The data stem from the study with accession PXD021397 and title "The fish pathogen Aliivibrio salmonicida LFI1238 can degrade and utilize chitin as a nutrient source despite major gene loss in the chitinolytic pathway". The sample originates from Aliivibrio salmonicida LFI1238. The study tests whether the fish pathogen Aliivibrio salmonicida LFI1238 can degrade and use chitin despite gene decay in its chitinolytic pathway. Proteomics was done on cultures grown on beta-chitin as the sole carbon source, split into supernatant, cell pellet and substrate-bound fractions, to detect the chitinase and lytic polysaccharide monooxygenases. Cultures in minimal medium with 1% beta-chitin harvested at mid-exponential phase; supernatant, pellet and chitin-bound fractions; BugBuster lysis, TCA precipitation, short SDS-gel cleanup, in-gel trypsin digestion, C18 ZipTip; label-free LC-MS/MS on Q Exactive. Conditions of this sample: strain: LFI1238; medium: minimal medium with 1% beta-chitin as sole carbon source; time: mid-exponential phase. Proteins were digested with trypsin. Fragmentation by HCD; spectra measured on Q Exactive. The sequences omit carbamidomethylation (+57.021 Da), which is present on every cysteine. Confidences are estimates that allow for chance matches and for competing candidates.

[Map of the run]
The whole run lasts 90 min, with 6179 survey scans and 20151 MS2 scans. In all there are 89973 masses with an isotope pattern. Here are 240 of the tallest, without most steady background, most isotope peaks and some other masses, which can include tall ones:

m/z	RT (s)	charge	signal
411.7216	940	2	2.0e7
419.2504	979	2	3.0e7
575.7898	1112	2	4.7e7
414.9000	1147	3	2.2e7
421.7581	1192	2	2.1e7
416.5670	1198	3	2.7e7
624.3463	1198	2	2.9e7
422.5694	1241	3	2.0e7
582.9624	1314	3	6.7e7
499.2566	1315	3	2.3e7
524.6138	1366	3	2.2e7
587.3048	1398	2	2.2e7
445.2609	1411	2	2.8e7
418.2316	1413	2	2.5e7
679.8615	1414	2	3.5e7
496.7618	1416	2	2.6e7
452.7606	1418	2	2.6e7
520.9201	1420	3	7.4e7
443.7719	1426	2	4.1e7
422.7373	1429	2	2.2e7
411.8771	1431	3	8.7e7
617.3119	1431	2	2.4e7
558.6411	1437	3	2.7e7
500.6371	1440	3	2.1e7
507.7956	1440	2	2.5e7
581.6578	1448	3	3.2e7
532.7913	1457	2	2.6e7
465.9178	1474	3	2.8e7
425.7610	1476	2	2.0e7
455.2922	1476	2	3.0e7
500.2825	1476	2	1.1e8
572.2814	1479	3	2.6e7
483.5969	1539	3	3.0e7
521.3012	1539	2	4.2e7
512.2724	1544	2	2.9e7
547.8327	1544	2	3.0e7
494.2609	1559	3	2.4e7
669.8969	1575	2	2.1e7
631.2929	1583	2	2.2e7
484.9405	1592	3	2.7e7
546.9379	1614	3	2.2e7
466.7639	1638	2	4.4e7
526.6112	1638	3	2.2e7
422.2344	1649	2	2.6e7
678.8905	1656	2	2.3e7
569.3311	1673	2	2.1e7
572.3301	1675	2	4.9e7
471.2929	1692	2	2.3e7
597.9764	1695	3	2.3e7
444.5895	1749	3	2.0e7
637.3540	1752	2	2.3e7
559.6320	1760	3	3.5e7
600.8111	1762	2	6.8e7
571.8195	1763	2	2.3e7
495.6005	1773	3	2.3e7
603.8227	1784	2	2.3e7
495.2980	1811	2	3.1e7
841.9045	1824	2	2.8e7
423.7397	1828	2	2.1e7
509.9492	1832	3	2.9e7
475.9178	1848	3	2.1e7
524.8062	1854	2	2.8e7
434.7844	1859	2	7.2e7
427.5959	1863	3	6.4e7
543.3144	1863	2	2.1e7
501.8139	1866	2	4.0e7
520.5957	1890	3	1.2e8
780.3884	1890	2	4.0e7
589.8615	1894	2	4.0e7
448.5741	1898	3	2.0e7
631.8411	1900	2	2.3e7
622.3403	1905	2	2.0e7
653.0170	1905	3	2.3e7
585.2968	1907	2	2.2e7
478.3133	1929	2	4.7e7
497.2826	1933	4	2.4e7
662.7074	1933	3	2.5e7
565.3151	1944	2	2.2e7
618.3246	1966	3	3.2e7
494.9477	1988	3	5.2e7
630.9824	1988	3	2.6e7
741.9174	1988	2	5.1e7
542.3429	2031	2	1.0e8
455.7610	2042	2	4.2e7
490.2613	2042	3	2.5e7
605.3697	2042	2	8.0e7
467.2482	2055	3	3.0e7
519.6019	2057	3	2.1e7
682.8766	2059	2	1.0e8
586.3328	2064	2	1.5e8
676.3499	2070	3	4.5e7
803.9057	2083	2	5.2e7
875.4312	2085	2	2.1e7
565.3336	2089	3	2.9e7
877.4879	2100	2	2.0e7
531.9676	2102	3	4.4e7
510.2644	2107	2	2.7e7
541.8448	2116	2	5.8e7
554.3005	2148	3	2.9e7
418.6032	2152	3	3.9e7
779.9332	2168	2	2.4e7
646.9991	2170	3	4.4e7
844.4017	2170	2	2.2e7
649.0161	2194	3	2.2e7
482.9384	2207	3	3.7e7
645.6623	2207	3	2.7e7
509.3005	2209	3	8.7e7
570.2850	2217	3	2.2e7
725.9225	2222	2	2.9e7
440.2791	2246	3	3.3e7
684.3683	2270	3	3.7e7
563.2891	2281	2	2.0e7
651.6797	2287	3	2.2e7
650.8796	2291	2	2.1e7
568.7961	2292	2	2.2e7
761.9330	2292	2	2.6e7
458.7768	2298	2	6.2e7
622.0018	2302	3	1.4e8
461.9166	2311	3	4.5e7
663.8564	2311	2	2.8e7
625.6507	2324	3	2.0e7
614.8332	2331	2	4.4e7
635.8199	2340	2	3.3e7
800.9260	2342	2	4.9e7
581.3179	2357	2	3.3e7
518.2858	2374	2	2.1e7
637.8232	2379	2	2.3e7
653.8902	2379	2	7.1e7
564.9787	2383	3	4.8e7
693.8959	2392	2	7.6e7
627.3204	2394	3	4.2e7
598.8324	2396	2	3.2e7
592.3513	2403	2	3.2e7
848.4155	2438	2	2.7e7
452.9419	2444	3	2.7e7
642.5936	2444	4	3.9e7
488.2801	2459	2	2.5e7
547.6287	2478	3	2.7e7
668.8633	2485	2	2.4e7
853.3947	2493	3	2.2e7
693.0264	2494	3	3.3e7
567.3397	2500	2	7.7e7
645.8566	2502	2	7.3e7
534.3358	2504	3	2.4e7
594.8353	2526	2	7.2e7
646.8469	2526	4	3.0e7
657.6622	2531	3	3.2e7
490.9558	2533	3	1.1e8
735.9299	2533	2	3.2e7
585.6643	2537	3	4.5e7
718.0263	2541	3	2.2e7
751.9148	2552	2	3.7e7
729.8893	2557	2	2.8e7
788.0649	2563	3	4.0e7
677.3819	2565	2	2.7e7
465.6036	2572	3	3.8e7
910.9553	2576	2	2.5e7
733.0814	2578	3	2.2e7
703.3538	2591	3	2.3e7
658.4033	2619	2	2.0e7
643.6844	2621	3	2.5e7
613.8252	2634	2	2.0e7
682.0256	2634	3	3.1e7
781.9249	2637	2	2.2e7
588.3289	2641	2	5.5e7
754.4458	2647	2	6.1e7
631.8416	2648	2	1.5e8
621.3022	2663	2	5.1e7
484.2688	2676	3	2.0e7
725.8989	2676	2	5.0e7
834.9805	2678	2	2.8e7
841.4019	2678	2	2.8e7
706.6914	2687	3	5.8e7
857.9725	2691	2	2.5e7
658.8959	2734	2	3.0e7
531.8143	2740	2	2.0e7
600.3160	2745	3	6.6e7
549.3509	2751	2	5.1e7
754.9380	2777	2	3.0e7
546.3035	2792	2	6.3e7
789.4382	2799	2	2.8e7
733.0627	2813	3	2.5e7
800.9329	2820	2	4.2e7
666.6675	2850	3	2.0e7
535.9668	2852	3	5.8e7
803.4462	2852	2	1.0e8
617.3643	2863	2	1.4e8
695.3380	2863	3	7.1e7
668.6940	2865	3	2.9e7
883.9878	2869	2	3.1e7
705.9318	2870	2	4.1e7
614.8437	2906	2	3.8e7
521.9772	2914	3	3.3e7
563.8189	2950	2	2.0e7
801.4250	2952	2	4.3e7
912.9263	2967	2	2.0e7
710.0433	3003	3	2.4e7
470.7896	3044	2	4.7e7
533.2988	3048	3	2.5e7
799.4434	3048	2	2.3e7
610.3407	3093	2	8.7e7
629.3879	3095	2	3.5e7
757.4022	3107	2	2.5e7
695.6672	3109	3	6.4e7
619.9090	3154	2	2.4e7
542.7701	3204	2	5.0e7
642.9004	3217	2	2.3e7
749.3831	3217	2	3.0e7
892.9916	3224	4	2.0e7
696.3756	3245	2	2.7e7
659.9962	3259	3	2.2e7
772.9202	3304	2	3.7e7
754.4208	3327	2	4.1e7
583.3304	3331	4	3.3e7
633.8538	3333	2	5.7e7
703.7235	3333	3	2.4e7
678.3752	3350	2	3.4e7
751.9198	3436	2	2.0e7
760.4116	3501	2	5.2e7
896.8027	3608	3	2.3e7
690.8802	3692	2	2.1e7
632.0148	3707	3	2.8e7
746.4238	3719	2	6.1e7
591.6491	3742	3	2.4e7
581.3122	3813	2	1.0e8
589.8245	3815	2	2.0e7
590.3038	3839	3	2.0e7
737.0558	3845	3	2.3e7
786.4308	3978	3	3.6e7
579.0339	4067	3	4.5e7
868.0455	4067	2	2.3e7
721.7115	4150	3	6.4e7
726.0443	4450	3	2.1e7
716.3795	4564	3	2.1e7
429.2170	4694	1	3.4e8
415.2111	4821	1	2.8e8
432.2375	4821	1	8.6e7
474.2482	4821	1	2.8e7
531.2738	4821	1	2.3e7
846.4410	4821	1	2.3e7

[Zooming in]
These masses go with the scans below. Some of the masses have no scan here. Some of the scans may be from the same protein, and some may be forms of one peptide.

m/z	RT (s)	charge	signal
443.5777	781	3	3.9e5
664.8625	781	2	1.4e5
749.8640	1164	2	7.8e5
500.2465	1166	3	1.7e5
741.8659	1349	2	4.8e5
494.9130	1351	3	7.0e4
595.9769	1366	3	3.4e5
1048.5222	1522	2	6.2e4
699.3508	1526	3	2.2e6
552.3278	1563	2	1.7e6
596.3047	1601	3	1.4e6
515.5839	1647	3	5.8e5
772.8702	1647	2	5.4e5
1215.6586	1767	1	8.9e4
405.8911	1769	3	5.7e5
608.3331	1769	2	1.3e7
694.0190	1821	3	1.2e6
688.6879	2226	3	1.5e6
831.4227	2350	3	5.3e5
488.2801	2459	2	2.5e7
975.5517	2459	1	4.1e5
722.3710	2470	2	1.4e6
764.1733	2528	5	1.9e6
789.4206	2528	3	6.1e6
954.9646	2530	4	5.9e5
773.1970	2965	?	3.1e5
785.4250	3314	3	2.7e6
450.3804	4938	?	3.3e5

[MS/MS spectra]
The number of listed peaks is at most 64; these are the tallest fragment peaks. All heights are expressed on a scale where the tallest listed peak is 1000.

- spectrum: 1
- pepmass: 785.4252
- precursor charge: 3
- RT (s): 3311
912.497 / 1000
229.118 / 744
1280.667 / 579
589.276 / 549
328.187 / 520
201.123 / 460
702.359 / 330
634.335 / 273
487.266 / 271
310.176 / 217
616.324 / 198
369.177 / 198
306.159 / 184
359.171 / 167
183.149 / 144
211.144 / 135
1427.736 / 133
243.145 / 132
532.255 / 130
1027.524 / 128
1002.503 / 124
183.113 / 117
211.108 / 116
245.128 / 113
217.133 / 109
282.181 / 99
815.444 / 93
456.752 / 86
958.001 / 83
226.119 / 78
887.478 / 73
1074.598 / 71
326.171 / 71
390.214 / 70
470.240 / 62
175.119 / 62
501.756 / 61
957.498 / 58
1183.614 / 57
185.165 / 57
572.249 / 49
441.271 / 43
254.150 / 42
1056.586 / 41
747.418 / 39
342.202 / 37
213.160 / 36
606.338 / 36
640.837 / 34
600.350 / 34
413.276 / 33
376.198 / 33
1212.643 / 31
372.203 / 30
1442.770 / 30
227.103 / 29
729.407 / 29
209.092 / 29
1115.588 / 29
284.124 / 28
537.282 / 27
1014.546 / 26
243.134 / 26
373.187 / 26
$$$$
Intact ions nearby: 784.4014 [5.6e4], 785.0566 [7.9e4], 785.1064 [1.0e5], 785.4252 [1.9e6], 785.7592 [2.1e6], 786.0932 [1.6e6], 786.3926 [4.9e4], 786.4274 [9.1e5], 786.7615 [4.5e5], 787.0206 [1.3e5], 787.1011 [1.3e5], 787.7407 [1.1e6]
Proposed peptide: EVVLPFNKFPGVDPLLGPEMR
Match probability: 99%
Fragment matches:
- y1, 175.119
- int(LP-28), 183.149
- int(VL-28), 185.165
- a2, 201.123
- int(PE-18), 209.092
- b2-18, 211.108
- int(LP), 211.144
- int(VL), 213.160
- int(PF-28), 217.133
- int(PE), 227.103
- b2, 229.118
- int(NK), 243.145
- int(PF), 245.128
- int(PGV), 254.150
- int(GPE), 284.124
- y2, 306.159
- b3-18, 310.176
- int(DPL), 326.171
- b3, 328.187
- int(PFN), 359.171
- int(PGVD), 369.177
- int(FNK), 390.214
- a4, 413.276
- b4, 441.271
- y8^2, 456.752
- int(PFNK), 487.266
- y4, 532.255
- int(FNKF), 537.282
- y5-17, 572.249
- y5, 589.276
- int(PFNKF), 634.335
- y12^2, 640.837
- y6, 702.359
- y7, 815.444
- y8, 912.497
- y17^2, 957.498
- y17^2 M+1, 958.001
- y9, 1027.524
- b9-18, 1056.586
- b9, 1074.598
- y11, 1183.614
- y12, 1280.667
- y13, 1427.736
- b13, 1442.770

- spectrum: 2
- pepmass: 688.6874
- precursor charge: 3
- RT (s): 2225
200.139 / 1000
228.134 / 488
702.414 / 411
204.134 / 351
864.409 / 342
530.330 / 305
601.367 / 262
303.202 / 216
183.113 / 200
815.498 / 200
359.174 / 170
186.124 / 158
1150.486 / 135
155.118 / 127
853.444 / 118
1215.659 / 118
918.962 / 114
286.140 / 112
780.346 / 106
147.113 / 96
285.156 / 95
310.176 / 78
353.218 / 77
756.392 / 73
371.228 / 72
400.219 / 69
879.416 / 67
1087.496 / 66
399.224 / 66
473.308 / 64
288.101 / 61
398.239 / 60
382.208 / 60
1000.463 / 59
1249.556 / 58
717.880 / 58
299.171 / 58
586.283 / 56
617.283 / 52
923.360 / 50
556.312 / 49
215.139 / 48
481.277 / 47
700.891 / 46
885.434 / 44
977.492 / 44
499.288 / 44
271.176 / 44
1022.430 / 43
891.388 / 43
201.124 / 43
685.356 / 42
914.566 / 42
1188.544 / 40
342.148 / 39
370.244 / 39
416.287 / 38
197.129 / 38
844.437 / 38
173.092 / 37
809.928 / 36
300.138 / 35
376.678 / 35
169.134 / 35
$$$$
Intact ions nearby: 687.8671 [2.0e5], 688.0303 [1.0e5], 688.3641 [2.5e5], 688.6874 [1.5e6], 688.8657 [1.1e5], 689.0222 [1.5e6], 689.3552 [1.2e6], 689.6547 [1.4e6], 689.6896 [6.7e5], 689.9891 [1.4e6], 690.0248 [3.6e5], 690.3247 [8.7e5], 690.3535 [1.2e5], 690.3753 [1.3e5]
Proposed peptide: NLMSSMGKGDEVLTAGGLVGK
Match probability: 99%
Fragment matches:
- y1, 147.113
- int(TA), 173.092
- y2-18, 186.124
- int(LT-18), 197.129
- a2, 200.139
- y2, 204.134
- int(LT), 215.139
- b2, 228.134
- int(AGGL), 299.171
- y3, 303.202
- b3-17, 342.148
- b3, 359.174
- y4, 416.287
- y5, 473.308
- y6, 530.330
- y7, 601.367
- y15^2, 700.891
- y8, 702.414
- y17^2, 809.928
- y9, 815.498
- y18-18^2, 844.437
- y18^2, 853.444
- y10, 914.566
- y19^2, 918.962
- b11, 1150.486
- y13, 1215.659
- b12, 1249.556
Another precursor seems to contribute: GFAHGFYVTSDEAEFVYK, 3+, precursor 689.66. Ions: y2 310.176, y4 556.312, b6 617.283, y5 685.356, y6 756.392, b7 780.346, b8 879.416, y7 885.434, y8 1000.463, y9 1087.496, y10 1188.544

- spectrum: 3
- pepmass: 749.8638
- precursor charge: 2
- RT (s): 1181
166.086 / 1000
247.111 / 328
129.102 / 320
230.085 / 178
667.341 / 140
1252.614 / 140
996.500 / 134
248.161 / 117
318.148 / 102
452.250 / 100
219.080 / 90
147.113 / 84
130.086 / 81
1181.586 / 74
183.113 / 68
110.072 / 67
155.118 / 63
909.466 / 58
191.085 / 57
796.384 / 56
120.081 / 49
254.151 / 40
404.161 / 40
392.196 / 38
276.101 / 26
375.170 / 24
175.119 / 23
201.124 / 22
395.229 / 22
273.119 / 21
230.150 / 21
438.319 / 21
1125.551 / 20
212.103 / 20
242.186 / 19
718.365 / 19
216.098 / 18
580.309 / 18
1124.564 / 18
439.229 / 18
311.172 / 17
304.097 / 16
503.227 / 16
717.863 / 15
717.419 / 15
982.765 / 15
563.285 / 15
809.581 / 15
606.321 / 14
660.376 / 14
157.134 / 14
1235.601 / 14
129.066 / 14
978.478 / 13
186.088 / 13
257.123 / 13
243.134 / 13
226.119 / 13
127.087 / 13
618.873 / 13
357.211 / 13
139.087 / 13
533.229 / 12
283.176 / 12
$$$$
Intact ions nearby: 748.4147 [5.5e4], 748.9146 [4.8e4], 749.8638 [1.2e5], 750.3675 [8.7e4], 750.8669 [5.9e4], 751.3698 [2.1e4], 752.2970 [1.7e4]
Proposed peptide: VM(+15.99)AGQSLESQGFTK
Match probability: 99%
Fragment matches:
- immonium F, 120.081
- y1-18, 129.102
- y1-17, 130.086
- y1, 147.113
- b2-64, 183.113
- y2-18, 230.150
- b2, 247.111
- y2, 248.161
- b3-64, 254.151
- int(AGQ), 257.123
- int(GQS), 273.119
- int(M(+15.99)AG), 276.101
- b4-64, 311.172
- b3, 318.148
- b4, 375.170
- y3, 395.229
- int(M(+15.99)AGQ), 404.161
- b5-64, 439.229
- y4, 452.250
- b5, 503.227
- y5-17, 563.285
- y5, 580.309
- y6, 667.341
- prec-64^2, 717.863
- prec-64^2 M+1, 718.365
- y7, 796.384
- y8, 909.466
- y9, 996.500
- y10, 1124.564
- y11, 1181.586
- y12-17, 1235.601
- y12, 1252.614

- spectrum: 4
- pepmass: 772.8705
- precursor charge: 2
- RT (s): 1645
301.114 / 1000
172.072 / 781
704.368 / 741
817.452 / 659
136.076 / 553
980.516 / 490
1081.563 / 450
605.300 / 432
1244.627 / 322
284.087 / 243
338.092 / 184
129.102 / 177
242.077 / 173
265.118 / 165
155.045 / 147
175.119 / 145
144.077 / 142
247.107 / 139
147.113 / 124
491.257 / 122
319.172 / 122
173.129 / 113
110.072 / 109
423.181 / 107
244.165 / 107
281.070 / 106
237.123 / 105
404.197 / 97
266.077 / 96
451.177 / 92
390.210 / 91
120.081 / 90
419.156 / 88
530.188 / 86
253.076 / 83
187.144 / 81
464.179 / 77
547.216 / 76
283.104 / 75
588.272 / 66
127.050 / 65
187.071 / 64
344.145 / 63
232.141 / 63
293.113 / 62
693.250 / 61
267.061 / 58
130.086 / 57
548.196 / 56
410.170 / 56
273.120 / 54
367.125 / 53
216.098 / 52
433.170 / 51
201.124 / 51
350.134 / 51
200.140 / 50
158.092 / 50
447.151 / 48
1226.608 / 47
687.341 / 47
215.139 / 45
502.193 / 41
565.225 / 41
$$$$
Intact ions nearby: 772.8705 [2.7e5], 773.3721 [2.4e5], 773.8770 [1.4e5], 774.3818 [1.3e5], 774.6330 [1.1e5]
Proposed peptide: NGEYTYIVNTASGR
Match probability: 99%
Fragment matches:
- immonium Y, 136.076
- a2, 144.077
- b2-17, 155.045
- y1-17, 158.092
- b2, 172.072
- y1, 175.119
- int(GE), 187.071
- int(NT), 216.098
- y2, 232.141
- int(YT-28), 237.123
- int(YT-18), 247.107
- int(YT), 265.118
- a3, 273.120
- b3-18, 283.104
- b3-17, 284.087
- int(EY), 293.113
- b3, 301.114
- y3, 319.172
- int(GEY), 350.134
- y4, 390.210
- b4-17, 447.151
- b4, 464.179
- y5, 491.257
- b5-18, 547.216
- b5-17, 548.196
- b5, 565.225
- y6-17, 588.272
- y6, 605.300
- y12^2, 687.341
- y7, 704.368
- y8, 817.452
- y9, 980.516
- y10, 1081.563
- y11-18, 1226.608
- y11, 1244.627

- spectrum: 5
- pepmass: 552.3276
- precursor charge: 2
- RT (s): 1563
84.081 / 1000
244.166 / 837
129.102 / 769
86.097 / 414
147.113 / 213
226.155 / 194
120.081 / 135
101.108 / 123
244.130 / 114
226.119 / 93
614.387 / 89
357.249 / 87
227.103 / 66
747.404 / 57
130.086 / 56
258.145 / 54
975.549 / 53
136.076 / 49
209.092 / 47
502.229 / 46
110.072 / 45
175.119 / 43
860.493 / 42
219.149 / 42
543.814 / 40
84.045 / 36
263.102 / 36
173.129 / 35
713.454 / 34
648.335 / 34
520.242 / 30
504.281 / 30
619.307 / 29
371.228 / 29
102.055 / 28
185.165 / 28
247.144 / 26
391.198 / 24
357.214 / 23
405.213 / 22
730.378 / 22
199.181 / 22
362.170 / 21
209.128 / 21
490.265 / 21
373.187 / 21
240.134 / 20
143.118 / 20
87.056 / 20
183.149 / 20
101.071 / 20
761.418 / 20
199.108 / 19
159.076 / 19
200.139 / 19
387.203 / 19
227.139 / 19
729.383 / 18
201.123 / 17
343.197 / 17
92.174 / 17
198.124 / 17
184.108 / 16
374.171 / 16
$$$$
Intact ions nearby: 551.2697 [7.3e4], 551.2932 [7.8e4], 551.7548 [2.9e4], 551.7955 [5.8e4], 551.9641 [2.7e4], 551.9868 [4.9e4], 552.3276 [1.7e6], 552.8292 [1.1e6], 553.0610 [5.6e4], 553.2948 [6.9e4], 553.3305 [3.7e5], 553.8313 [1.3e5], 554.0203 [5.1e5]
Proposed peptide: KDFVSAVLPK
Match probability: 99%
Fragment matches:
- immonium K-17, 84.081
- immonium L/I, 86.097
- a1, 101.108
- immonium F, 120.081
- y1-18, 129.102
- y1-17, 130.086
- y1, 147.113
- int(SA), 159.076
- int(FV-28), 219.149
- b2-18, 226.119
- y2-18, 226.155
- b2-17, 227.103
- y2-17, 227.139
- int(VSA-18), 240.134
- b2, 244.130
- y2, 244.166
- int(FV), 247.144
- int(VSA), 258.145
- int(DF), 263.102
- int(VSAV), 357.214
- y3, 357.249
- int(DFV), 362.170
- int(SAVL), 371.228
- b3-18, 373.187
- b3-17, 374.171
- b3, 391.198
- int(FVSA), 405.213
- b4, 490.265
- prec-17^2, 543.814
- y6, 614.387
- b6, 648.335
- y7, 713.454
- b7-17, 730.378
- b7, 747.404
- b8, 860.493
- y9, 975.549

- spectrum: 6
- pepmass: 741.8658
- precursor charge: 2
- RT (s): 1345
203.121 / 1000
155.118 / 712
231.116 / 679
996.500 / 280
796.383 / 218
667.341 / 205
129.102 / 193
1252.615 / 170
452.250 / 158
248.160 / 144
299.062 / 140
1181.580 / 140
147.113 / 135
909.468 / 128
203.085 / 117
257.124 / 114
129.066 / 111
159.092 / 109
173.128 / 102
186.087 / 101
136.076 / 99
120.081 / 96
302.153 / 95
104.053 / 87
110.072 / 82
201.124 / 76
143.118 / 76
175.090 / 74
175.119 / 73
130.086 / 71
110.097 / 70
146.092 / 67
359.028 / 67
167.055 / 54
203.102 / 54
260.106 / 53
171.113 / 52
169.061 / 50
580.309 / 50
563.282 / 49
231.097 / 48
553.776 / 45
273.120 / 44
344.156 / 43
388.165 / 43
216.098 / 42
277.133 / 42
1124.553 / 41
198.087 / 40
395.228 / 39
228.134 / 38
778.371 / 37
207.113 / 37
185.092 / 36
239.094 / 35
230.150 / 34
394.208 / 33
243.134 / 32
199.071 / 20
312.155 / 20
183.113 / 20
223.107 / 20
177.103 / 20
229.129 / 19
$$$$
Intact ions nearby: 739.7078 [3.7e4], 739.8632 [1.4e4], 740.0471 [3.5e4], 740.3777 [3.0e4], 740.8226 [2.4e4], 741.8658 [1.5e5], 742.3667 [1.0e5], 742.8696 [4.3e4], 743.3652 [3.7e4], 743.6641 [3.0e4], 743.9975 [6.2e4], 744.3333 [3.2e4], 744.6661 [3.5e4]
Compared with scan 3, the neutral mass is about 16.00 Da lighter. Recurring here: scan 3's y5, y6, y7, y8, y9, y10, y11 and y12. Shifted by that mass: scan 3's b2 to 231.116, b3 to 302.153.
Proposed peptide: VMAGQSLESQGFTK
Match probability: 99%
Fragment matches:
- immonium M, 104.053
- immonium F, 120.081
- int(AG), 129.066
- y1-18, 129.102
- y1-17, 130.086
- y1, 147.113
- int(SL-28), 173.128
- int(MA-28), 175.090
- int(SL-18), 183.113
- int(GQ), 186.087
- int(QS-18), 198.087
- int(SL), 201.124
- int(MA), 203.085
- a2, 203.121
- int(QS), 216.098
- y2-18, 230.150
- b2, 231.116
- int(LE), 243.134
- y2, 248.160
- int(AGQ), 257.124
- int(MAG), 260.106
- int(GQS), 273.120
- b3, 302.153
- int(AGQS), 344.156
- int(MAGQ), 388.165
- y3, 395.228
- y4, 452.250
- y10-18^2, 553.776
- y5-17, 563.282
- y5, 580.309
- y6, 667.341
- y7-18, 778.371
- y7, 796.383
- y8, 909.468
- y9, 996.500
- y10, 1124.553
- y11, 1181.580
- y12, 1252.615

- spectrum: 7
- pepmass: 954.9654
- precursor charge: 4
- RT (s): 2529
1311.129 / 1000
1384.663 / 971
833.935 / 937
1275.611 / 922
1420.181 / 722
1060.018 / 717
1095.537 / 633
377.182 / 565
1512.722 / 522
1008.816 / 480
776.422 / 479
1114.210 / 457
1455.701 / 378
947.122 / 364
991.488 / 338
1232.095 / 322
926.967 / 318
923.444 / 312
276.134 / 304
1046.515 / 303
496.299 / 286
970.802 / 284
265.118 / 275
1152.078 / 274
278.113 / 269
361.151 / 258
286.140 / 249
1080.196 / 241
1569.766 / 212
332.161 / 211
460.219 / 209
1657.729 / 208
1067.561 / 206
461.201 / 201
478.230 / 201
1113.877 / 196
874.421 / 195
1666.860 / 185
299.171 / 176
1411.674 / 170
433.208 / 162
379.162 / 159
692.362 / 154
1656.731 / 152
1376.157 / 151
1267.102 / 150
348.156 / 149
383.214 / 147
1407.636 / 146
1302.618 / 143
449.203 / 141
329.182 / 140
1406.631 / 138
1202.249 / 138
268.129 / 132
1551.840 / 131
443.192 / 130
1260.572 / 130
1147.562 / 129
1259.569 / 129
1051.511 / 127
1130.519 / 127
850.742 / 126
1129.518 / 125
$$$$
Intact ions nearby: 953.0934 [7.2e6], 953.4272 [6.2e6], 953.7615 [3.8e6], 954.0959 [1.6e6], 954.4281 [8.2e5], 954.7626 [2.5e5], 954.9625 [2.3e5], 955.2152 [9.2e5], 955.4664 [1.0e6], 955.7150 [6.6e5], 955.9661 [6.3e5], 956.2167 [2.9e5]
Proposed peptide: VNYTTTLNAAFASCLAHEADDRNTINSLQELHAR
Match probability: 99%
Fragment matches:
- int(YT), 265.118
- int(NY), 278.113
- int(LNA), 299.171
- int(TLN), 329.182
- int(NYT-18), 361.151
- b3, 377.182
- int(NYT), 379.162
- y3, 383.214
- b4-18, 460.219
- b4-17, 461.201
- b4, 478.230
- y4, 496.299
- y13^2, 776.422
- y14^2, 833.935
- y22^3, 850.742
- y23^3, 874.421
- y24^3, 923.444
- y16^2, 926.967
- y25^3, 947.122
- y26^3, 970.802
- y17^2, 991.488
- y27^3, 1008.816
- y28^3, 1046.515
- y18-17^2, 1051.511
- y18^2, 1060.018
- y9, 1067.561
- y29^3, 1080.196
- y19^2, 1095.537
- y30^3, 1113.877
- y30^3 M+1, 1114.210
- y31^3, 1147.562
- y20^2, 1152.078
- y21^2, 1232.095
- b23-18^2, 1259.569
- y22-17^2, 1267.102
- y22^2, 1275.611
- y23-17^2, 1302.618
- y23^2, 1311.129
- y24-17^2, 1376.157
- y24^2, 1384.663
- y25-17^2, 1411.674
- y25^2, 1420.181
- y26^2, 1455.701
- y27^2, 1512.722
- y13, 1551.840
- y14, 1666.860

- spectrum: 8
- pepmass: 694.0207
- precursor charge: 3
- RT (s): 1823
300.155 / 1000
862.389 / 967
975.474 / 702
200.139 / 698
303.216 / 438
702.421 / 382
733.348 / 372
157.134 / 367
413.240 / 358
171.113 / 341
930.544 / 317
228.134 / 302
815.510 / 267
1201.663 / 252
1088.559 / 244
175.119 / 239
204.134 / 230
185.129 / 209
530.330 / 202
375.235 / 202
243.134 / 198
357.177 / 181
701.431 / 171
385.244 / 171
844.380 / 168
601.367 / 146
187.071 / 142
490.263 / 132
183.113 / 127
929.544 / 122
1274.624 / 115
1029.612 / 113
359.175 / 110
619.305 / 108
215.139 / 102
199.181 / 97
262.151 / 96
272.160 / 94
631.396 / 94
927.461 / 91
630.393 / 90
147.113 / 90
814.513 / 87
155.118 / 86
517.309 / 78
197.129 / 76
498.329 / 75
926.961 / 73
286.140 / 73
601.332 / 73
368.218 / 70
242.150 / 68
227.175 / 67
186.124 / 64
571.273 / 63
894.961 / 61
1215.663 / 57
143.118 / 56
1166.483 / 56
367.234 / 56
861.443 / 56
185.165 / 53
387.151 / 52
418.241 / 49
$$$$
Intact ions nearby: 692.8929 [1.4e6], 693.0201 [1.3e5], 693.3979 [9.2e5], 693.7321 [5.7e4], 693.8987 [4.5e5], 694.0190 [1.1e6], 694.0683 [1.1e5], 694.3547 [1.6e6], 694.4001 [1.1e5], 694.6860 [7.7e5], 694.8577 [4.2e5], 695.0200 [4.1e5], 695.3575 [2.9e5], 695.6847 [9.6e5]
Compared with scan 2, this peptide measures about 16.00 Da heavier. Recurring here: scan 2's b2, b3, y1, y2, y6, y7, y8 and y13. Shifted by that mass, divided by the ion's charge: scan 2's b11 to 1166.483, y18^2 to 861.443, y19^2 to 926.961.
Proposed peptide: NLMSSM(+15.99)GKGDEVLTAGGLVGK
Match probability: 98%
Fragment matches:
- y1, 147.113
- y2-18, 186.124
- a2, 200.139
- y2, 204.134
- b2, 228.134
- b3, 359.175
- int(VLTA), 385.244
- y6, 530.330
- y7, 601.367
- y8, 702.421
- y18^2, 861.443
- y19-64^2, 894.961
- y19^2, 926.961
- y19^2 M+1, 927.461
- b11, 1166.483
- y13, 1215.663

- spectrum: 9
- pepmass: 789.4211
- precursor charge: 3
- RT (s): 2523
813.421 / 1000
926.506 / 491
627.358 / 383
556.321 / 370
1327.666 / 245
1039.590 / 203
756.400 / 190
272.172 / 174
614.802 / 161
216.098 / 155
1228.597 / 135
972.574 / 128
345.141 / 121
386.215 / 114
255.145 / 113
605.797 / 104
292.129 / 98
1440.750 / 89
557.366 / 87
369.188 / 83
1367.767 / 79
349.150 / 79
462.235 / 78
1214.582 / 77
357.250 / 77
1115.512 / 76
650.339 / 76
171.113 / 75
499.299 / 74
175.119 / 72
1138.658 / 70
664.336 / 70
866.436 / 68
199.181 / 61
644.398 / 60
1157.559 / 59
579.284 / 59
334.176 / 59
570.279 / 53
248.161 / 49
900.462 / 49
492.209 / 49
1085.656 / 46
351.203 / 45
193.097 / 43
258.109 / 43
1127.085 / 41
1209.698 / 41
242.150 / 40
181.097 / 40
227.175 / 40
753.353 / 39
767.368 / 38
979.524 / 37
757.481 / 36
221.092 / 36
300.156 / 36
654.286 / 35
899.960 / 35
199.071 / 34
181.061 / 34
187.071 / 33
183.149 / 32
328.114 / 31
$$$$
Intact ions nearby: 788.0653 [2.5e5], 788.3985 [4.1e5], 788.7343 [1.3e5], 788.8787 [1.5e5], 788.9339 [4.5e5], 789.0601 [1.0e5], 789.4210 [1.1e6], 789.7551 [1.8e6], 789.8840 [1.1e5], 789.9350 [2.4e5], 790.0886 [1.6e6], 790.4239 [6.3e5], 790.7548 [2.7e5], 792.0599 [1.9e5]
Proposed peptide: IGYQLDATHGTAVILGEAGINPR
Match probability: 99%
Fragment matches:
- b2, 171.113
- y1, 175.119
- int(DA), 187.071
- int(GY-28), 193.097
- int(IL-28), 199.181
- int(GY), 221.092
- int(IL), 227.175
- int(QL), 242.150
- y2-17, 255.145
- int(GEA), 258.109
- y2, 272.172
- int(YQ), 292.129
- int(LDA), 300.156
- b3, 334.176
- int(GYQ), 349.150
- y3-17, 369.188
- y3, 386.215
- b4, 462.235
- y4, 499.299
- y5, 556.321
- b11-18^2, 570.279
- b11^2, 579.284
- b12-18^2, 605.797
- b12^2, 614.802
- y6, 627.358
- b13^2, 664.336
- y7, 756.400
- y8, 813.421
- y9, 926.506
- y10, 1039.590
- y22^2, 1127.085
- y11, 1138.658
- b11, 1157.559
- y12, 1209.698
- b12, 1228.597
- b13, 1327.666
- y14, 1367.767
- b14, 1440.750
Another precursor seems to contribute: SQEFISQLSPLVTK, 2+, precursor 788.93. Ions: b2 216.098, y2 248.161, b3 345.141, b4 492.209, y5 557.366, y6 644.398, y7 757.481, y9 972.574, y10 1085.656

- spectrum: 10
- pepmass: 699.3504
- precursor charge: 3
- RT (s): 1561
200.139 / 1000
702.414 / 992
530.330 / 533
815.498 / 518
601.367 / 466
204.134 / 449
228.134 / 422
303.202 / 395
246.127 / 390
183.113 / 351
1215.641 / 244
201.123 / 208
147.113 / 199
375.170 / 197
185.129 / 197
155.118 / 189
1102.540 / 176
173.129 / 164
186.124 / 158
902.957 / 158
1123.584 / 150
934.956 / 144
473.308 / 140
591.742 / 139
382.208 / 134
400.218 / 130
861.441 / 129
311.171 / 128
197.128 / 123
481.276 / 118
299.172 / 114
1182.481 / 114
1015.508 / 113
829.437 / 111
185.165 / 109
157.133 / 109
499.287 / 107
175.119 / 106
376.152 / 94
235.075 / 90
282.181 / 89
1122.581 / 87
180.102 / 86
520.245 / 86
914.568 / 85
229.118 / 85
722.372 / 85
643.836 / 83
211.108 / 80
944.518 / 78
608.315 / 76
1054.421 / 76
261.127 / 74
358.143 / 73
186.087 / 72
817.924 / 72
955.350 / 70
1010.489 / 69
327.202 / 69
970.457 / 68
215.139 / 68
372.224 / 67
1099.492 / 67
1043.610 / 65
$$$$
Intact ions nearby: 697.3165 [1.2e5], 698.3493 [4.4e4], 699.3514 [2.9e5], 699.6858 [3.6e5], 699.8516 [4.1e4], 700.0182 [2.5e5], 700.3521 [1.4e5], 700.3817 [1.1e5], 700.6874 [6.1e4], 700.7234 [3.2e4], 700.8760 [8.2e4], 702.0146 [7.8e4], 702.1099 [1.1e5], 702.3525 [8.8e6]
Compared with scan 8, the neutral mass is about 15.99 Da heavier. The peaks in common include that scan's b2, y1, y2, y6, y7, y8 and y18^2. Moved by the same mass, divided by the ion's charge: that scan's b3 to 375.170, b11 to 1182.481, y19^2 to 934.956.
Proposed peptide: NLM(+15.99)SSM(+15.99)GKGDEVLTAGGLVGK
Match probability: 99%
Fragment matches:
- y1, 147.113
- int(AGG), 186.087
- y2-18, 186.124
- int(LT-18), 197.128
- a2, 200.139
- int(EV-28), 201.123
- y2, 204.134
- b2-17, 211.108
- int(LT), 215.139
- b2, 228.134
- int(EV), 229.118
- int(M(+15.99)S), 235.075
- int(LM(+15.99)), 261.127
- int(AGGL), 299.172
- y3, 303.202
- b3-64, 311.171
- int(GGLV), 327.202
- b3-17, 358.143
- b3, 375.170
- y5, 473.308
- y6, 530.330
- b11^2, 591.742
- y7, 601.367
- y8, 702.414
- y9, 815.498
- y17^2, 817.924
- y18-64^2, 829.437
- y18^2, 861.441
- y19-64^2, 902.957
- y10, 914.568
- y19^2, 934.956
- y11, 1043.610
- b11, 1182.481

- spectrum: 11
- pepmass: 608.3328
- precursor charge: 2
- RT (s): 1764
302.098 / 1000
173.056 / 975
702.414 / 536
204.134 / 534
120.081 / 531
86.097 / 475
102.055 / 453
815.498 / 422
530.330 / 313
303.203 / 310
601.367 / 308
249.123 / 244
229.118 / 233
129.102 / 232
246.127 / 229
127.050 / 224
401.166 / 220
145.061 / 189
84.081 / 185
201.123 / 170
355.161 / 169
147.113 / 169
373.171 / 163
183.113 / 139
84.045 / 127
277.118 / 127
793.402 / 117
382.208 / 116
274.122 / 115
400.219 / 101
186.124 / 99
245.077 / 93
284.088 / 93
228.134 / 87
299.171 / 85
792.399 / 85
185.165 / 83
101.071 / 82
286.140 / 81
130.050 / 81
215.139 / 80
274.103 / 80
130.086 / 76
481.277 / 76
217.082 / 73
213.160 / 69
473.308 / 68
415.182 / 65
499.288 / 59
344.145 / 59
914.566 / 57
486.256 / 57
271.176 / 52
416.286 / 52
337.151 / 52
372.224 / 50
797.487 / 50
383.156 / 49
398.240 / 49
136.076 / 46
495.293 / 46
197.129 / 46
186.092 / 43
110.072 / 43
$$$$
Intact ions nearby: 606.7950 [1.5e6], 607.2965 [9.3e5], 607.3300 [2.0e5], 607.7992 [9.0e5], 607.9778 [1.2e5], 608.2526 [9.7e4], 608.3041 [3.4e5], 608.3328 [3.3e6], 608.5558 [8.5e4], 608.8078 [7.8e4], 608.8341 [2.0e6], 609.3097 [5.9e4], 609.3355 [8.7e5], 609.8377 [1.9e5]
Relative to scan 2, this peptide measures about 848.39 Da lighter. Shared peaks include that scan's y3, y4, y5, y6, y7, y8, y9 and y10. Shifted by that mass: that scan's b11 to 302.098 (b3 here), b12 to 401.166 (b4 here).
Proposed peptide: GDEVLTAGGLVGK
Match probability: 99%
Fragment matches:
- immonium E-18, 84.045
- immonium K-17, 84.081
- immonium L/I, 86.097
- immonium E, 102.055
- y1-18, 129.102
- y1-17, 130.086
- a2, 145.061
- y1, 147.113
- b2, 173.056
- int(VL-28), 185.165
- y2-18, 186.124
- int(LT-18), 197.129
- int(EV-28), 201.123
- y2, 204.134
- int(VL), 213.160
- int(LT), 215.139
- int(DE-28), 217.082
- int(GGL), 228.134
- int(EV), 229.118
- int(DE), 245.077
- a3, 274.103
- b3-18, 284.088
- int(AGGL), 299.171
- b3, 302.098
- y3, 303.203
- int(DEV), 344.145
- a4, 373.171
- b4-18, 383.156
- b4, 401.166
- y4, 416.286
- y5, 473.308
- y6, 530.330
- y7, 601.367
- y8, 702.414
- y9-18, 797.487
- y9, 815.498
- y10, 914.566

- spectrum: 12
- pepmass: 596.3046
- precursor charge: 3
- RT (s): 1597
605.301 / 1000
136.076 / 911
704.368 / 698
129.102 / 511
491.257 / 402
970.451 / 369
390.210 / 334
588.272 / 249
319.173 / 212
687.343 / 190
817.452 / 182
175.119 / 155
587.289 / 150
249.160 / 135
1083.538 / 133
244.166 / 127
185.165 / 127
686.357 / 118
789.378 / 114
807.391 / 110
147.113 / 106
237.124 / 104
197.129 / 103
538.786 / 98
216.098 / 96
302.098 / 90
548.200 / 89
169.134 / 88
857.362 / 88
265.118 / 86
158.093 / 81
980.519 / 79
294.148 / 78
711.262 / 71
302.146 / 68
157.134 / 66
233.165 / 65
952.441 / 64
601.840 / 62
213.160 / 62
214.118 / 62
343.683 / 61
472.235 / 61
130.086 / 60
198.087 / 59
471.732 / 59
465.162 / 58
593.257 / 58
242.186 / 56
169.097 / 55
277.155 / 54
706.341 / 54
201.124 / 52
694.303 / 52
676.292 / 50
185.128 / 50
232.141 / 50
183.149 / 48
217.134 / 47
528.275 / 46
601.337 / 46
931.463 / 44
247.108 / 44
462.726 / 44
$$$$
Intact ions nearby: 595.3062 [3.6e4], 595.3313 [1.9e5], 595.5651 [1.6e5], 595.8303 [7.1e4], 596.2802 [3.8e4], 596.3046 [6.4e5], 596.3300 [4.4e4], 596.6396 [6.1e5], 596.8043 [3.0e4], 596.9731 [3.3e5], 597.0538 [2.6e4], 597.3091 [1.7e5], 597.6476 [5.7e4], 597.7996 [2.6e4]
Against scan 4, this peptide measures about 242.17 Da heavier. Recurring here: that scan's y3, y4, y5, y6, y7, y8, y9 and y12^2. Moved by the same mass: scan 4's b4 to 706.341 (b6 here), b5 to 807.391 (b7 here).
Proposed peptide: IKN(+0.98)GEYTYIVNTASGR
Match probability: 75%
Fragment matches:
- immonium Y, 136.076
- y1-17, 158.093
- y1, 175.119
- int(IV-28), 185.165
- int(NT-18), 198.087
- int(IV), 213.160
- int(VN), 214.118
- int(NT), 216.098
- y2, 232.141
- int(YT-28), 237.124
- b2, 242.186
- int(YT-18), 247.108
- int(YI-28), 249.160
- int(YT), 265.118
- int(YI), 277.155
- y6-18^2, 294.148
- int(N(+0.98)GE), 302.098
- y3-17, 302.146
- y3, 319.173
- y7-18^2, 343.683
- y4, 390.210
- int(N(+0.98)GEY), 465.162
- y5, 491.257
- y6-18, 587.289
- y6-17, 588.272
- y6, 605.301
- y7-18, 686.357
- y12^2, 687.343
- y7, 704.368
- b6, 706.341
- b7-18, 789.378
- b7, 807.391
- y8, 817.452
- b8-18, 952.441
- b8, 970.451
- y9, 980.519
- b9, 1083.538

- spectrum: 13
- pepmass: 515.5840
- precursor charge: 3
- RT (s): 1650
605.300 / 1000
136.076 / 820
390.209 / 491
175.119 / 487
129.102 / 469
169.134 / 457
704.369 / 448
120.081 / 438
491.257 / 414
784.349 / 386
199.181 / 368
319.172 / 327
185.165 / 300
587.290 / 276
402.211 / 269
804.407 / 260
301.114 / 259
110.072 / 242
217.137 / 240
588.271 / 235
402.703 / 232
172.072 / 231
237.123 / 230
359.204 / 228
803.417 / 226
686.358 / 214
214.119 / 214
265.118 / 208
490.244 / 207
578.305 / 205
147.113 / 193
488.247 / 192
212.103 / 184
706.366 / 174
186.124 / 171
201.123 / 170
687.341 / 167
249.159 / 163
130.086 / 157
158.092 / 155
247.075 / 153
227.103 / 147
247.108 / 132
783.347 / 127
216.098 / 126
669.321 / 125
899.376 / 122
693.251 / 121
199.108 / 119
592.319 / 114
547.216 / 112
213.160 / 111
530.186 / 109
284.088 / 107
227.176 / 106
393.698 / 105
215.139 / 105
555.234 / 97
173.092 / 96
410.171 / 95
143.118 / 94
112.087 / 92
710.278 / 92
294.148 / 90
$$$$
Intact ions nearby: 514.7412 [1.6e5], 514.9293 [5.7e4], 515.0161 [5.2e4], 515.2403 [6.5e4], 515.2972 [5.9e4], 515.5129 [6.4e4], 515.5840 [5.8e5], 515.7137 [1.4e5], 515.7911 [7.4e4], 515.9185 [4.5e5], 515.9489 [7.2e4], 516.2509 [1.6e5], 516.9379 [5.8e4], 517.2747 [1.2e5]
Same neutral mass as scan 4, at another charge and at about the same time. The peaks in common include scan 4's b3, y1, y3, y4, y5, y6, y7 and y12^2.
Proposed peptide: NGEYTYIVNTASGR
Match probability: 99%
Fragment matches:
- immonium R-17, 112.087
- immonium Y, 136.076
- y1-17, 158.092
- b2, 172.072
- int(TA), 173.092
- y1, 175.119
- int(IV-28), 185.165
- int(VN-28), 186.124
- int(IV), 213.160
- int(VN), 214.119
- int(NT), 216.098
- int(YT-28), 237.123
- int(YT-18), 247.108
- int(YT), 265.118
- b3-17, 284.088
- y6-18^2, 294.148
- b3, 301.114
- y3, 319.172
- y4, 390.209
- y5, 491.257
- b5-18, 547.216
- y6-18, 587.290
- y6-17, 588.271
- y6, 605.300
- y7-18, 686.358
- y12^2, 687.341
- y7, 704.369
- b6-18, 710.278

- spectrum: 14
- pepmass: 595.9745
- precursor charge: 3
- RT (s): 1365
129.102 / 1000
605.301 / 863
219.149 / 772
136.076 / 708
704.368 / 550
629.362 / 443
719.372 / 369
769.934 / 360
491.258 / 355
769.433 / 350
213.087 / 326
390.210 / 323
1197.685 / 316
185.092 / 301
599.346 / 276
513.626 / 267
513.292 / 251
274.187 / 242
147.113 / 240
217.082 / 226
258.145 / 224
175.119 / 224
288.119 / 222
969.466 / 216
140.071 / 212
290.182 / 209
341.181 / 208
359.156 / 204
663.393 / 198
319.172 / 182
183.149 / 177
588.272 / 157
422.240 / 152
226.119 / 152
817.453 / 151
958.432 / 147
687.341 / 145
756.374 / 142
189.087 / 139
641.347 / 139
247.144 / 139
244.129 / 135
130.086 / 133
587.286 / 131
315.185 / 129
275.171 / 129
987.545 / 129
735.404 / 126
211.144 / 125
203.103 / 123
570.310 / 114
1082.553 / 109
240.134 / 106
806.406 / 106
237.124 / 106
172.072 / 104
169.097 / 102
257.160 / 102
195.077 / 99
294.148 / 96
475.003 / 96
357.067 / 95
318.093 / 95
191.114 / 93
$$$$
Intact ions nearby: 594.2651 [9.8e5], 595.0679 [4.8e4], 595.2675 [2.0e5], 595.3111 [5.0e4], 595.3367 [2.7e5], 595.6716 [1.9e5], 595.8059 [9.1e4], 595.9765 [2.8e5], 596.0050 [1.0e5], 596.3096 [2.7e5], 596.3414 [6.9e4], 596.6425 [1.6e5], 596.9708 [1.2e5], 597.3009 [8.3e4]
Against scan 13, the neutral mass is about 241.17 Da heavier. Shared peaks include scan 13's y1, y3, y4, y5, y6, y7 and y12^2.
Proposed peptide: IKNGEYTYIVNTASGR
Match probability: 99%
Fragment matches:
- immonium Y, 136.076
- y1, 175.119
- y6-18^2, 294.148
- y3, 319.172
- y4, 390.210
- y5, 491.258
- y6-18, 587.286
- y6-17, 588.272
- y6, 605.301
- y12^2, 687.341
- y7, 704.368
- b7, 806.406
- y8, 817.453
- b8, 969.466
- b9, 1082.553

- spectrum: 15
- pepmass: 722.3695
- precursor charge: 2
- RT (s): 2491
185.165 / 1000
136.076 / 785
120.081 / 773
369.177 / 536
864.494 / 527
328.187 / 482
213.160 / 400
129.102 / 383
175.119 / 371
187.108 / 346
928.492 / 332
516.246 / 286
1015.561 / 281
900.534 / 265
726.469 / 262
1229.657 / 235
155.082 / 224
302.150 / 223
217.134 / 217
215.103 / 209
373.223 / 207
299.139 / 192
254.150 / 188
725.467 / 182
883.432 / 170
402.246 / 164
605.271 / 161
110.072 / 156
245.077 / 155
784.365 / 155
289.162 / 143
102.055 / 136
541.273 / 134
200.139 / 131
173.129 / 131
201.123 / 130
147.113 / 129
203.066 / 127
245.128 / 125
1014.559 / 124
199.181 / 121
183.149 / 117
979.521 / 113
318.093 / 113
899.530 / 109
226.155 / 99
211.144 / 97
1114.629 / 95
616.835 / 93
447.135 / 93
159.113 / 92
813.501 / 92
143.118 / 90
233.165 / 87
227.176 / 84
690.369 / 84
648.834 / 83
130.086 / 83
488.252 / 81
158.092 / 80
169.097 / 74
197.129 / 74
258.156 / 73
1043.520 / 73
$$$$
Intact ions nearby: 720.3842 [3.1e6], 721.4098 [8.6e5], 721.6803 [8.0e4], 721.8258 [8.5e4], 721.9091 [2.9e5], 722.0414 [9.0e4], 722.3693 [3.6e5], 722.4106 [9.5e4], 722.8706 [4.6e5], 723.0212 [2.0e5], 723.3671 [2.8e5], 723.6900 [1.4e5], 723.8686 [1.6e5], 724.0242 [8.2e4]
Proposed peptide: FPGVDPLLGPEM(+15.99)R
Match probability: 99%
Fragment matches:
- immonium E, 102.055
- immonium F, 120.081
- y1-17, 158.092
- y1, 175.119
- a2, 217.134
- b2, 245.128
- int(PGV), 254.150
- y2-64, 258.156
- b3, 302.150
- int(PGVD), 369.177
- a5, 488.252
- b5, 516.246
- y5-64, 541.273
- y5, 605.271
- y12-64^2, 616.835
- y12^2, 648.834
- prec-64^2, 690.369
- y8-64, 864.494
- y8, 928.492
- y9-64, 979.521
- y9, 1043.520

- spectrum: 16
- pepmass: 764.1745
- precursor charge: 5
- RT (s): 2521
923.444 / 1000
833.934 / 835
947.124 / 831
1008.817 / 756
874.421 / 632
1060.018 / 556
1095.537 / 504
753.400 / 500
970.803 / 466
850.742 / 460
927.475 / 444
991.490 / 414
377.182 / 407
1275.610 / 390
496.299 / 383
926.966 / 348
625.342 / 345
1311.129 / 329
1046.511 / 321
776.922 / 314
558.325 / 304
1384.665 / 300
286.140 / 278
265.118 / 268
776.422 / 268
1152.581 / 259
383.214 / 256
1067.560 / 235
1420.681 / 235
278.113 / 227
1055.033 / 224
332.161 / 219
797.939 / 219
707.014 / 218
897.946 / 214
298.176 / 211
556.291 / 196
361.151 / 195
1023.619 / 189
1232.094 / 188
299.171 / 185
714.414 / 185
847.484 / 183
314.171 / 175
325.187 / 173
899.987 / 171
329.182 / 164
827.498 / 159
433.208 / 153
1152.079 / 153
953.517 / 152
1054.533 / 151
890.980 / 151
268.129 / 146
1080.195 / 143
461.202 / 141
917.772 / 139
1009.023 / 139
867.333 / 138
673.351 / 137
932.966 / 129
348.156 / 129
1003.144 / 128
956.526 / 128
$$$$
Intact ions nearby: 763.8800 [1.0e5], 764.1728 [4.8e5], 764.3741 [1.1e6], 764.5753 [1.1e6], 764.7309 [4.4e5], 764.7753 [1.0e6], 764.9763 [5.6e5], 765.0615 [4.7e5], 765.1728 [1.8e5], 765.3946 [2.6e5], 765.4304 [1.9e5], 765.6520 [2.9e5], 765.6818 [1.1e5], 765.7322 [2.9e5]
The same neutral mass as scan 7, at another charge and at about the same time. The peaks in common include scan 7's y23^3, y24^2, y24^3, y25^3, y26^3, y27^3, y28^3 and y29^3.
Proposed peptide: VNYTTTLNAAFASCLAHEADDRNTINSLQELHAR
Match probability: 99%
Fragment matches:
- int(YT), 265.118
- int(NY), 278.113
- int(LNA), 299.171
- int(TLN), 329.182
- int(SCL), 361.151
- b3, 377.182
- y3, 383.214
- b4-17, 461.202
- y4, 496.299
- y14^3, 556.291
- y5, 625.342
- y18^3, 707.014
- y6, 753.400
- y13^2, 776.422
- y13^2 M+1, 776.922
- y14^2, 833.934
- y22^3, 850.742
- y23^3, 874.421
- y24^3, 923.444
- y16^2, 926.966
- y16^2 M+1, 927.475
- y25^3, 947.124
- y8, 953.517
- y26^3, 970.803
- y17^2, 991.490
- y27^3, 1008.817
- y28^3, 1046.511
- y18^2, 1060.018
- y9, 1067.560
- y29^3, 1080.195
- y19^2, 1095.537
- y20^2, 1152.079
- y20^2 M+1, 1152.581
- y21^2, 1232.094
- y22^2, 1275.610
- y23^2, 1311.129
- y24^2, 1384.665

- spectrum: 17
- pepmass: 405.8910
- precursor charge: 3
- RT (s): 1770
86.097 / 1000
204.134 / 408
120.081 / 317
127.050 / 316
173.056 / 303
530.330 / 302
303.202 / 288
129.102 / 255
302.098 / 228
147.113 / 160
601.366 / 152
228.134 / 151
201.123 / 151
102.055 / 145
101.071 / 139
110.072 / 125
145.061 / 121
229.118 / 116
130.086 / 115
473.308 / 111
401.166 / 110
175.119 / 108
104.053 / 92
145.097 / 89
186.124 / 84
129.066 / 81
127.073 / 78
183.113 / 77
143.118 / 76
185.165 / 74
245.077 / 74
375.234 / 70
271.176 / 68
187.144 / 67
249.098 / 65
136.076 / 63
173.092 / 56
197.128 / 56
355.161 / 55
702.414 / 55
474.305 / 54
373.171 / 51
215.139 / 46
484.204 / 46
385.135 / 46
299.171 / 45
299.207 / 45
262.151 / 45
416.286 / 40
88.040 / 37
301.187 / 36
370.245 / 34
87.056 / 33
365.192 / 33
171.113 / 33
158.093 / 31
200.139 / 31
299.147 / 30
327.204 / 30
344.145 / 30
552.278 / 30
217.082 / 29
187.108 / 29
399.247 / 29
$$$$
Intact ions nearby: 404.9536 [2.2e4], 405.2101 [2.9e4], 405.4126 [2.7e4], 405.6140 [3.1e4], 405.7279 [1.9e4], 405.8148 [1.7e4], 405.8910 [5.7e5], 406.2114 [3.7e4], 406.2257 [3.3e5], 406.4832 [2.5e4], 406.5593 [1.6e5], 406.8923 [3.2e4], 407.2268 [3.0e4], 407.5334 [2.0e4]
Same neutral mass as scan 11, at another charge and at about the same time. Recurring here: that scan's y1, y2, y3, y4, y5, y6, y7 and y8.
Proposed peptide: GDEVLTAGGLVGK
Match probability: 99%
Fragment matches:
- immonium L/I, 86.097
- immonium D, 88.040
- int(AG-28), 101.071
- immonium E, 102.055
- int(AG), 129.066
- y1-18, 129.102
- y1-17, 130.086
- int(GL-28), 143.118
- a2, 145.061
- int(TA-28), 145.097
- y1, 147.113
- int(GL), 171.113
- b2, 173.056
- int(TA), 173.092
- y2-18, 186.124
- y2-17, 187.108
- int(LT-28), 187.144
- int(LT-18), 197.128
- int(EV-28), 201.123
- y2, 204.134
- int(LT), 215.139
- int(DE-28), 217.082
- int(GGL), 228.134
- int(EV), 229.118
- int(DE), 245.077
- int(AGGL), 299.171
- y7^2, 301.187
- b3, 302.098
- y3, 303.202
- int(GGLV), 327.204
- int(DEV), 344.145
- a4, 373.171
- y9-18^2, 399.247
- b4, 401.166
- y4, 416.286
- y5, 473.308
- y6, 530.330
- y7, 601.366
- y8, 702.414

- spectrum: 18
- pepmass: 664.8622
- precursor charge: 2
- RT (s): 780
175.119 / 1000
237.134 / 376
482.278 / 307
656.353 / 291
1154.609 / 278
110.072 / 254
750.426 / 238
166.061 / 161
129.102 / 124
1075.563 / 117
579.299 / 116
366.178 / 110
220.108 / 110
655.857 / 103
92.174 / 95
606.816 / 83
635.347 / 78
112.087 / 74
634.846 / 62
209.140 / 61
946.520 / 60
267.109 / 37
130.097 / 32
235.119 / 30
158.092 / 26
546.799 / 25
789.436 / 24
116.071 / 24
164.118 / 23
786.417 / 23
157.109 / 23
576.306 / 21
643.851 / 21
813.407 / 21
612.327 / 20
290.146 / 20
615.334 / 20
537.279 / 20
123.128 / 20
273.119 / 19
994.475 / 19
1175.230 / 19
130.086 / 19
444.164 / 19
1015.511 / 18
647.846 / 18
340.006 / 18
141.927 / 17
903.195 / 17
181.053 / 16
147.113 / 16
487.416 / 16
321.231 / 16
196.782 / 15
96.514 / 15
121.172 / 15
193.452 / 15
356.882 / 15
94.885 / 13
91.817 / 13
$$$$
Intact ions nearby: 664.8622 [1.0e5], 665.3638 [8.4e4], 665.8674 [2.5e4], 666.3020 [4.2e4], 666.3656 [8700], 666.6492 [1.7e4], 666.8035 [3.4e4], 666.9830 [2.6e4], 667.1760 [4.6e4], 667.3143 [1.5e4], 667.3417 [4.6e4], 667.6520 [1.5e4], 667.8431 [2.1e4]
Proposed peptide: VHEGRPHILDR
Match probability: 99%
Fragment matches:
- immonium H, 110.072
- immonium R-17, 112.087
- y1-18, 157.109
- y1-17, 158.092
- y1, 175.119
- a2, 209.140
- int(PH), 235.119
- b2, 237.134
- int(HE), 267.109
- y2-17, 273.119
- y2, 290.146
- b3, 366.178
- y8^2, 482.278
- y9^2, 546.799
- b5, 579.299
- y10-17^2, 606.816
- y10^2, 615.334
- prec-18^2, 655.857
- prec-17^2, 656.353
- y6, 750.426
- b7, 813.407
- y8-17, 946.520
- y9-17, 1075.563
- b10, 1154.609

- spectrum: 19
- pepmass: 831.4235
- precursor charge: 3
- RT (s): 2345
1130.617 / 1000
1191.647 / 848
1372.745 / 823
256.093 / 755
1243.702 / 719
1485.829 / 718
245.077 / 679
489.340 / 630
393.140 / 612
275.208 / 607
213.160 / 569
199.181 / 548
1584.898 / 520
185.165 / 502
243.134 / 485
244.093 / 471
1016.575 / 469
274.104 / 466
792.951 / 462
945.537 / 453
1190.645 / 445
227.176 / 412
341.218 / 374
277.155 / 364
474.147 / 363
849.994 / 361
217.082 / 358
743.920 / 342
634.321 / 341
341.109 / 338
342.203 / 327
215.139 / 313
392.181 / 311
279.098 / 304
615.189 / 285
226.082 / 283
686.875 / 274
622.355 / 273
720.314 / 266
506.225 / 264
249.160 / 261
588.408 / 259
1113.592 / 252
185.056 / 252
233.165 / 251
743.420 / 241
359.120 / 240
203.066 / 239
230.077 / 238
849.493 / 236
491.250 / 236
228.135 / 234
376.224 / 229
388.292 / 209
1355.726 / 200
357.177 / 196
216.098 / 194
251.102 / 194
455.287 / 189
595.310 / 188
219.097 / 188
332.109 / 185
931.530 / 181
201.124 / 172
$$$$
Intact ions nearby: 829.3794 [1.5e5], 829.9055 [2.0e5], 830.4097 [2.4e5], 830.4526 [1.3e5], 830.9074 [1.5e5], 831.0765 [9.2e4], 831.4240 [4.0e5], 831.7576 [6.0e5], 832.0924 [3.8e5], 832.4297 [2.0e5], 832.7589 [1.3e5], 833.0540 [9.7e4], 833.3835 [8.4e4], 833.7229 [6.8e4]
Proposed peptide: ASDENDYIVIELNANNEVTIKK
Match probability: 99%
Fragment matches:
- int(SD-18), 185.056
- int(IV-28), 185.165
- int(VT), 201.124
- int(SD), 203.066
- int(IV), 213.160
- int(TI), 215.139
- int(EN-28), 216.098
- int(DE-28), 217.082
- int(EN-18), 226.082
- int(LN), 228.135
- int(ND), 230.077
- int(IE), 243.134
- int(EN), 244.093
- int(DE), 245.077
- int(YI-28), 249.160
- int(DY-28), 251.102
- b3-18, 256.093
- b3, 274.104
- y2, 275.208
- int(YI), 277.155
- int(DY), 279.098
- int(SDE), 332.109
- int(DEN-18), 341.109
- int(VIE), 342.203
- int(ELN), 357.177
- int(DEN), 359.120
- int(YIV), 376.224
- y3, 388.292
- int(DYI), 392.181
- int(NDY), 393.140
- int(IVIE), 455.287
- int(DEND), 474.147
- y4, 489.340
- int(DYIV), 491.250
- int(NDYI), 506.225
- y5, 588.408
- b6-17, 615.189
- y11^2, 622.355
- y12^2, 686.875
- y13^2, 743.420
- y13^2 M+1, 743.920
- y14^2, 792.951
- y15^2, 849.493
- y15^2 M+1, 849.994
- y8, 945.537
- y9, 1016.575
- y10-17, 1113.592
- y10, 1130.617
- y11, 1243.702
- y12-17, 1355.726
- y12, 1372.745
- y13, 1485.829
- y14, 1584.898

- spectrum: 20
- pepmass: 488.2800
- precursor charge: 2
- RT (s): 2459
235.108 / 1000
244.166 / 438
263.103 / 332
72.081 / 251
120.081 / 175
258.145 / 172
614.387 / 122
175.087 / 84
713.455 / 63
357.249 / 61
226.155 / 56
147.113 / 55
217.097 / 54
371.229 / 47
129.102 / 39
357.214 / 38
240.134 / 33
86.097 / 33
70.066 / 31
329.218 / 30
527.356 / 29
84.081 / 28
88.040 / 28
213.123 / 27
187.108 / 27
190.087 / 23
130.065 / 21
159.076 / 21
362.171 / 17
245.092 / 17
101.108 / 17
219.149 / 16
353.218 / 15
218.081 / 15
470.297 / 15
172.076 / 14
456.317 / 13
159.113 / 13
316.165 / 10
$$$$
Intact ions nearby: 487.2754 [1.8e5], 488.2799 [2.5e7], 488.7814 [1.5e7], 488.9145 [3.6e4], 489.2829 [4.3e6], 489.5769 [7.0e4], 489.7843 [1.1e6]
Compared with scan 5, the neutral mass is about 128.10 Da lighter. Recurring here: that scan's y1, y2, y3, y6 and y7. Moved by the same mass: that scan's b3 to 263.103 (b2 here), b4 to 362.171 (b3 here).
Proposed peptide: DFVSAVLPK
Match probability: 99%
Fragment matches:
- immonium P, 70.066
- immonium V, 72.081
- immonium K-17, 84.081
- immonium L/I, 86.097
- a1, 88.040
- immonium K, 101.108
- immonium F, 120.081
- y1-18, 129.102
- y1, 147.113
- int(SA), 159.076
- int(VS-28), 159.113
- int(VS), 187.108
- y2-18, 226.155
- a2, 235.108
- int(VSA-18), 240.134
- y2, 244.166
- b2-18, 245.092
- int(VSA), 258.145
- b2, 263.103
- int(VSAV), 357.214
- y3, 357.249
- b3, 362.171
- int(SAVL), 371.229
- y4, 456.317
- y5, 527.356
- y6, 614.387
- y7, 713.455

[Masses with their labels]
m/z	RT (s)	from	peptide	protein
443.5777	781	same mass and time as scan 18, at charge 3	VHEGRPHILDR	carB
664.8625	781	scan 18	VHEGRPHILDR	carB
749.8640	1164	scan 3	VM(+15.99)AGQSLESQGFTK	carB
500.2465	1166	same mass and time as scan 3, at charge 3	VM(+15.99)AGQSLESQGFTK	carB
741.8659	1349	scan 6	VMAGQSLESQGFTK	carB
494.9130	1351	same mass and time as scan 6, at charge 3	VMAGQSLESQGFTK	carB
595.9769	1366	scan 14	IKNGEYTYIVNTASGR	carB
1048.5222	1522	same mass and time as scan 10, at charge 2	NLM(+15.99)SSM(+15.99)GKGDEVLTAGGLVGK	Sec translocon accessory complex subunit YajC (B6EK64)
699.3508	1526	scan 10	NLM(+15.99)SSM(+15.99)GKGDEVLTAGGLVGK	Sec translocon accessory complex subunit YajC (B6EK64)
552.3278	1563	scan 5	KDFVSAVLPK	Sec translocon accessory complex subunit YajC (B6EK64)
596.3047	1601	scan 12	IKN(+0.98)GEYTYIVNTASGR (uncertain)	carB, if the peptide is right
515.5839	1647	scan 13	NGEYTYIVNTASGR	carB
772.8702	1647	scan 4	NGEYTYIVNTASGR	carB
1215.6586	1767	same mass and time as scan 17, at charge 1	GDEVLTAGGLVGK	Sec translocon accessory complex subunit YajC (B6EK64)
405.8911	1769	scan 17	GDEVLTAGGLVGK	Sec translocon accessory complex subunit YajC (B6EK64)
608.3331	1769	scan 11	GDEVLTAGGLVGK	Sec translocon accessory complex subunit YajC (B6EK64)
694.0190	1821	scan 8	NLMSSM(+15.99)GKGDEVLTAGGLVGK	Sec translocon accessory complex subunit YajC (B6EK64)
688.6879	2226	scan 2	NLMSSMGKGDEVLTAGGLVGK	Sec translocon accessory complex subunit YajC (B6EK64)
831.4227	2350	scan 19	ASDENDYIVIELNANNEVTIKK	Sec translocon accessory complex subunit YajC (B6EK64)
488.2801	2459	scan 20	DFVSAVLPK	Sec translocon accessory complex subunit YajC (B6EK64)
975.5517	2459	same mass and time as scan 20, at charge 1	DFVSAVLPK	Sec translocon accessory complex subunit YajC (B6EK64)
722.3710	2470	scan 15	FPGVDPLLGPEM(+15.99)R	carB
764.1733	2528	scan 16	VNYTTTLNAAFASCLAHEADDRNTINSLQELHAR	carB
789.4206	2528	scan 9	IGYQLDATHGTAVILGEAGINPR	carB
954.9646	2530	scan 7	VNYTTTLNAAFASCLAHEADDRNTINSLQELHAR	carB
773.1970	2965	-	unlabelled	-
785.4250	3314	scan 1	EVVLPFNKFPGVDPLLGPEMR	carB
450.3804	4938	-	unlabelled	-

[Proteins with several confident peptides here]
- Scans 1, 3, 4, 6, 7, 9, 13, 14, 15, 16 and 18: 8 peptides of Carbamoyl phosphate synthase large chain (carB, B6END0). These scans cover residues 867-880, 891-911, 966-988, 993-1019 and 1037-1070 of its 1076 residues. Scan 12 may belong here too.
- Scans 2, 5, 8, 10, 11, 17, 19 and 20: 5 peptides of Sec translocon accessory complex subunit YajC (VSAL_I2434, B6EK64). These scans cover residues 50-70 and 74-104 of its 110 residues.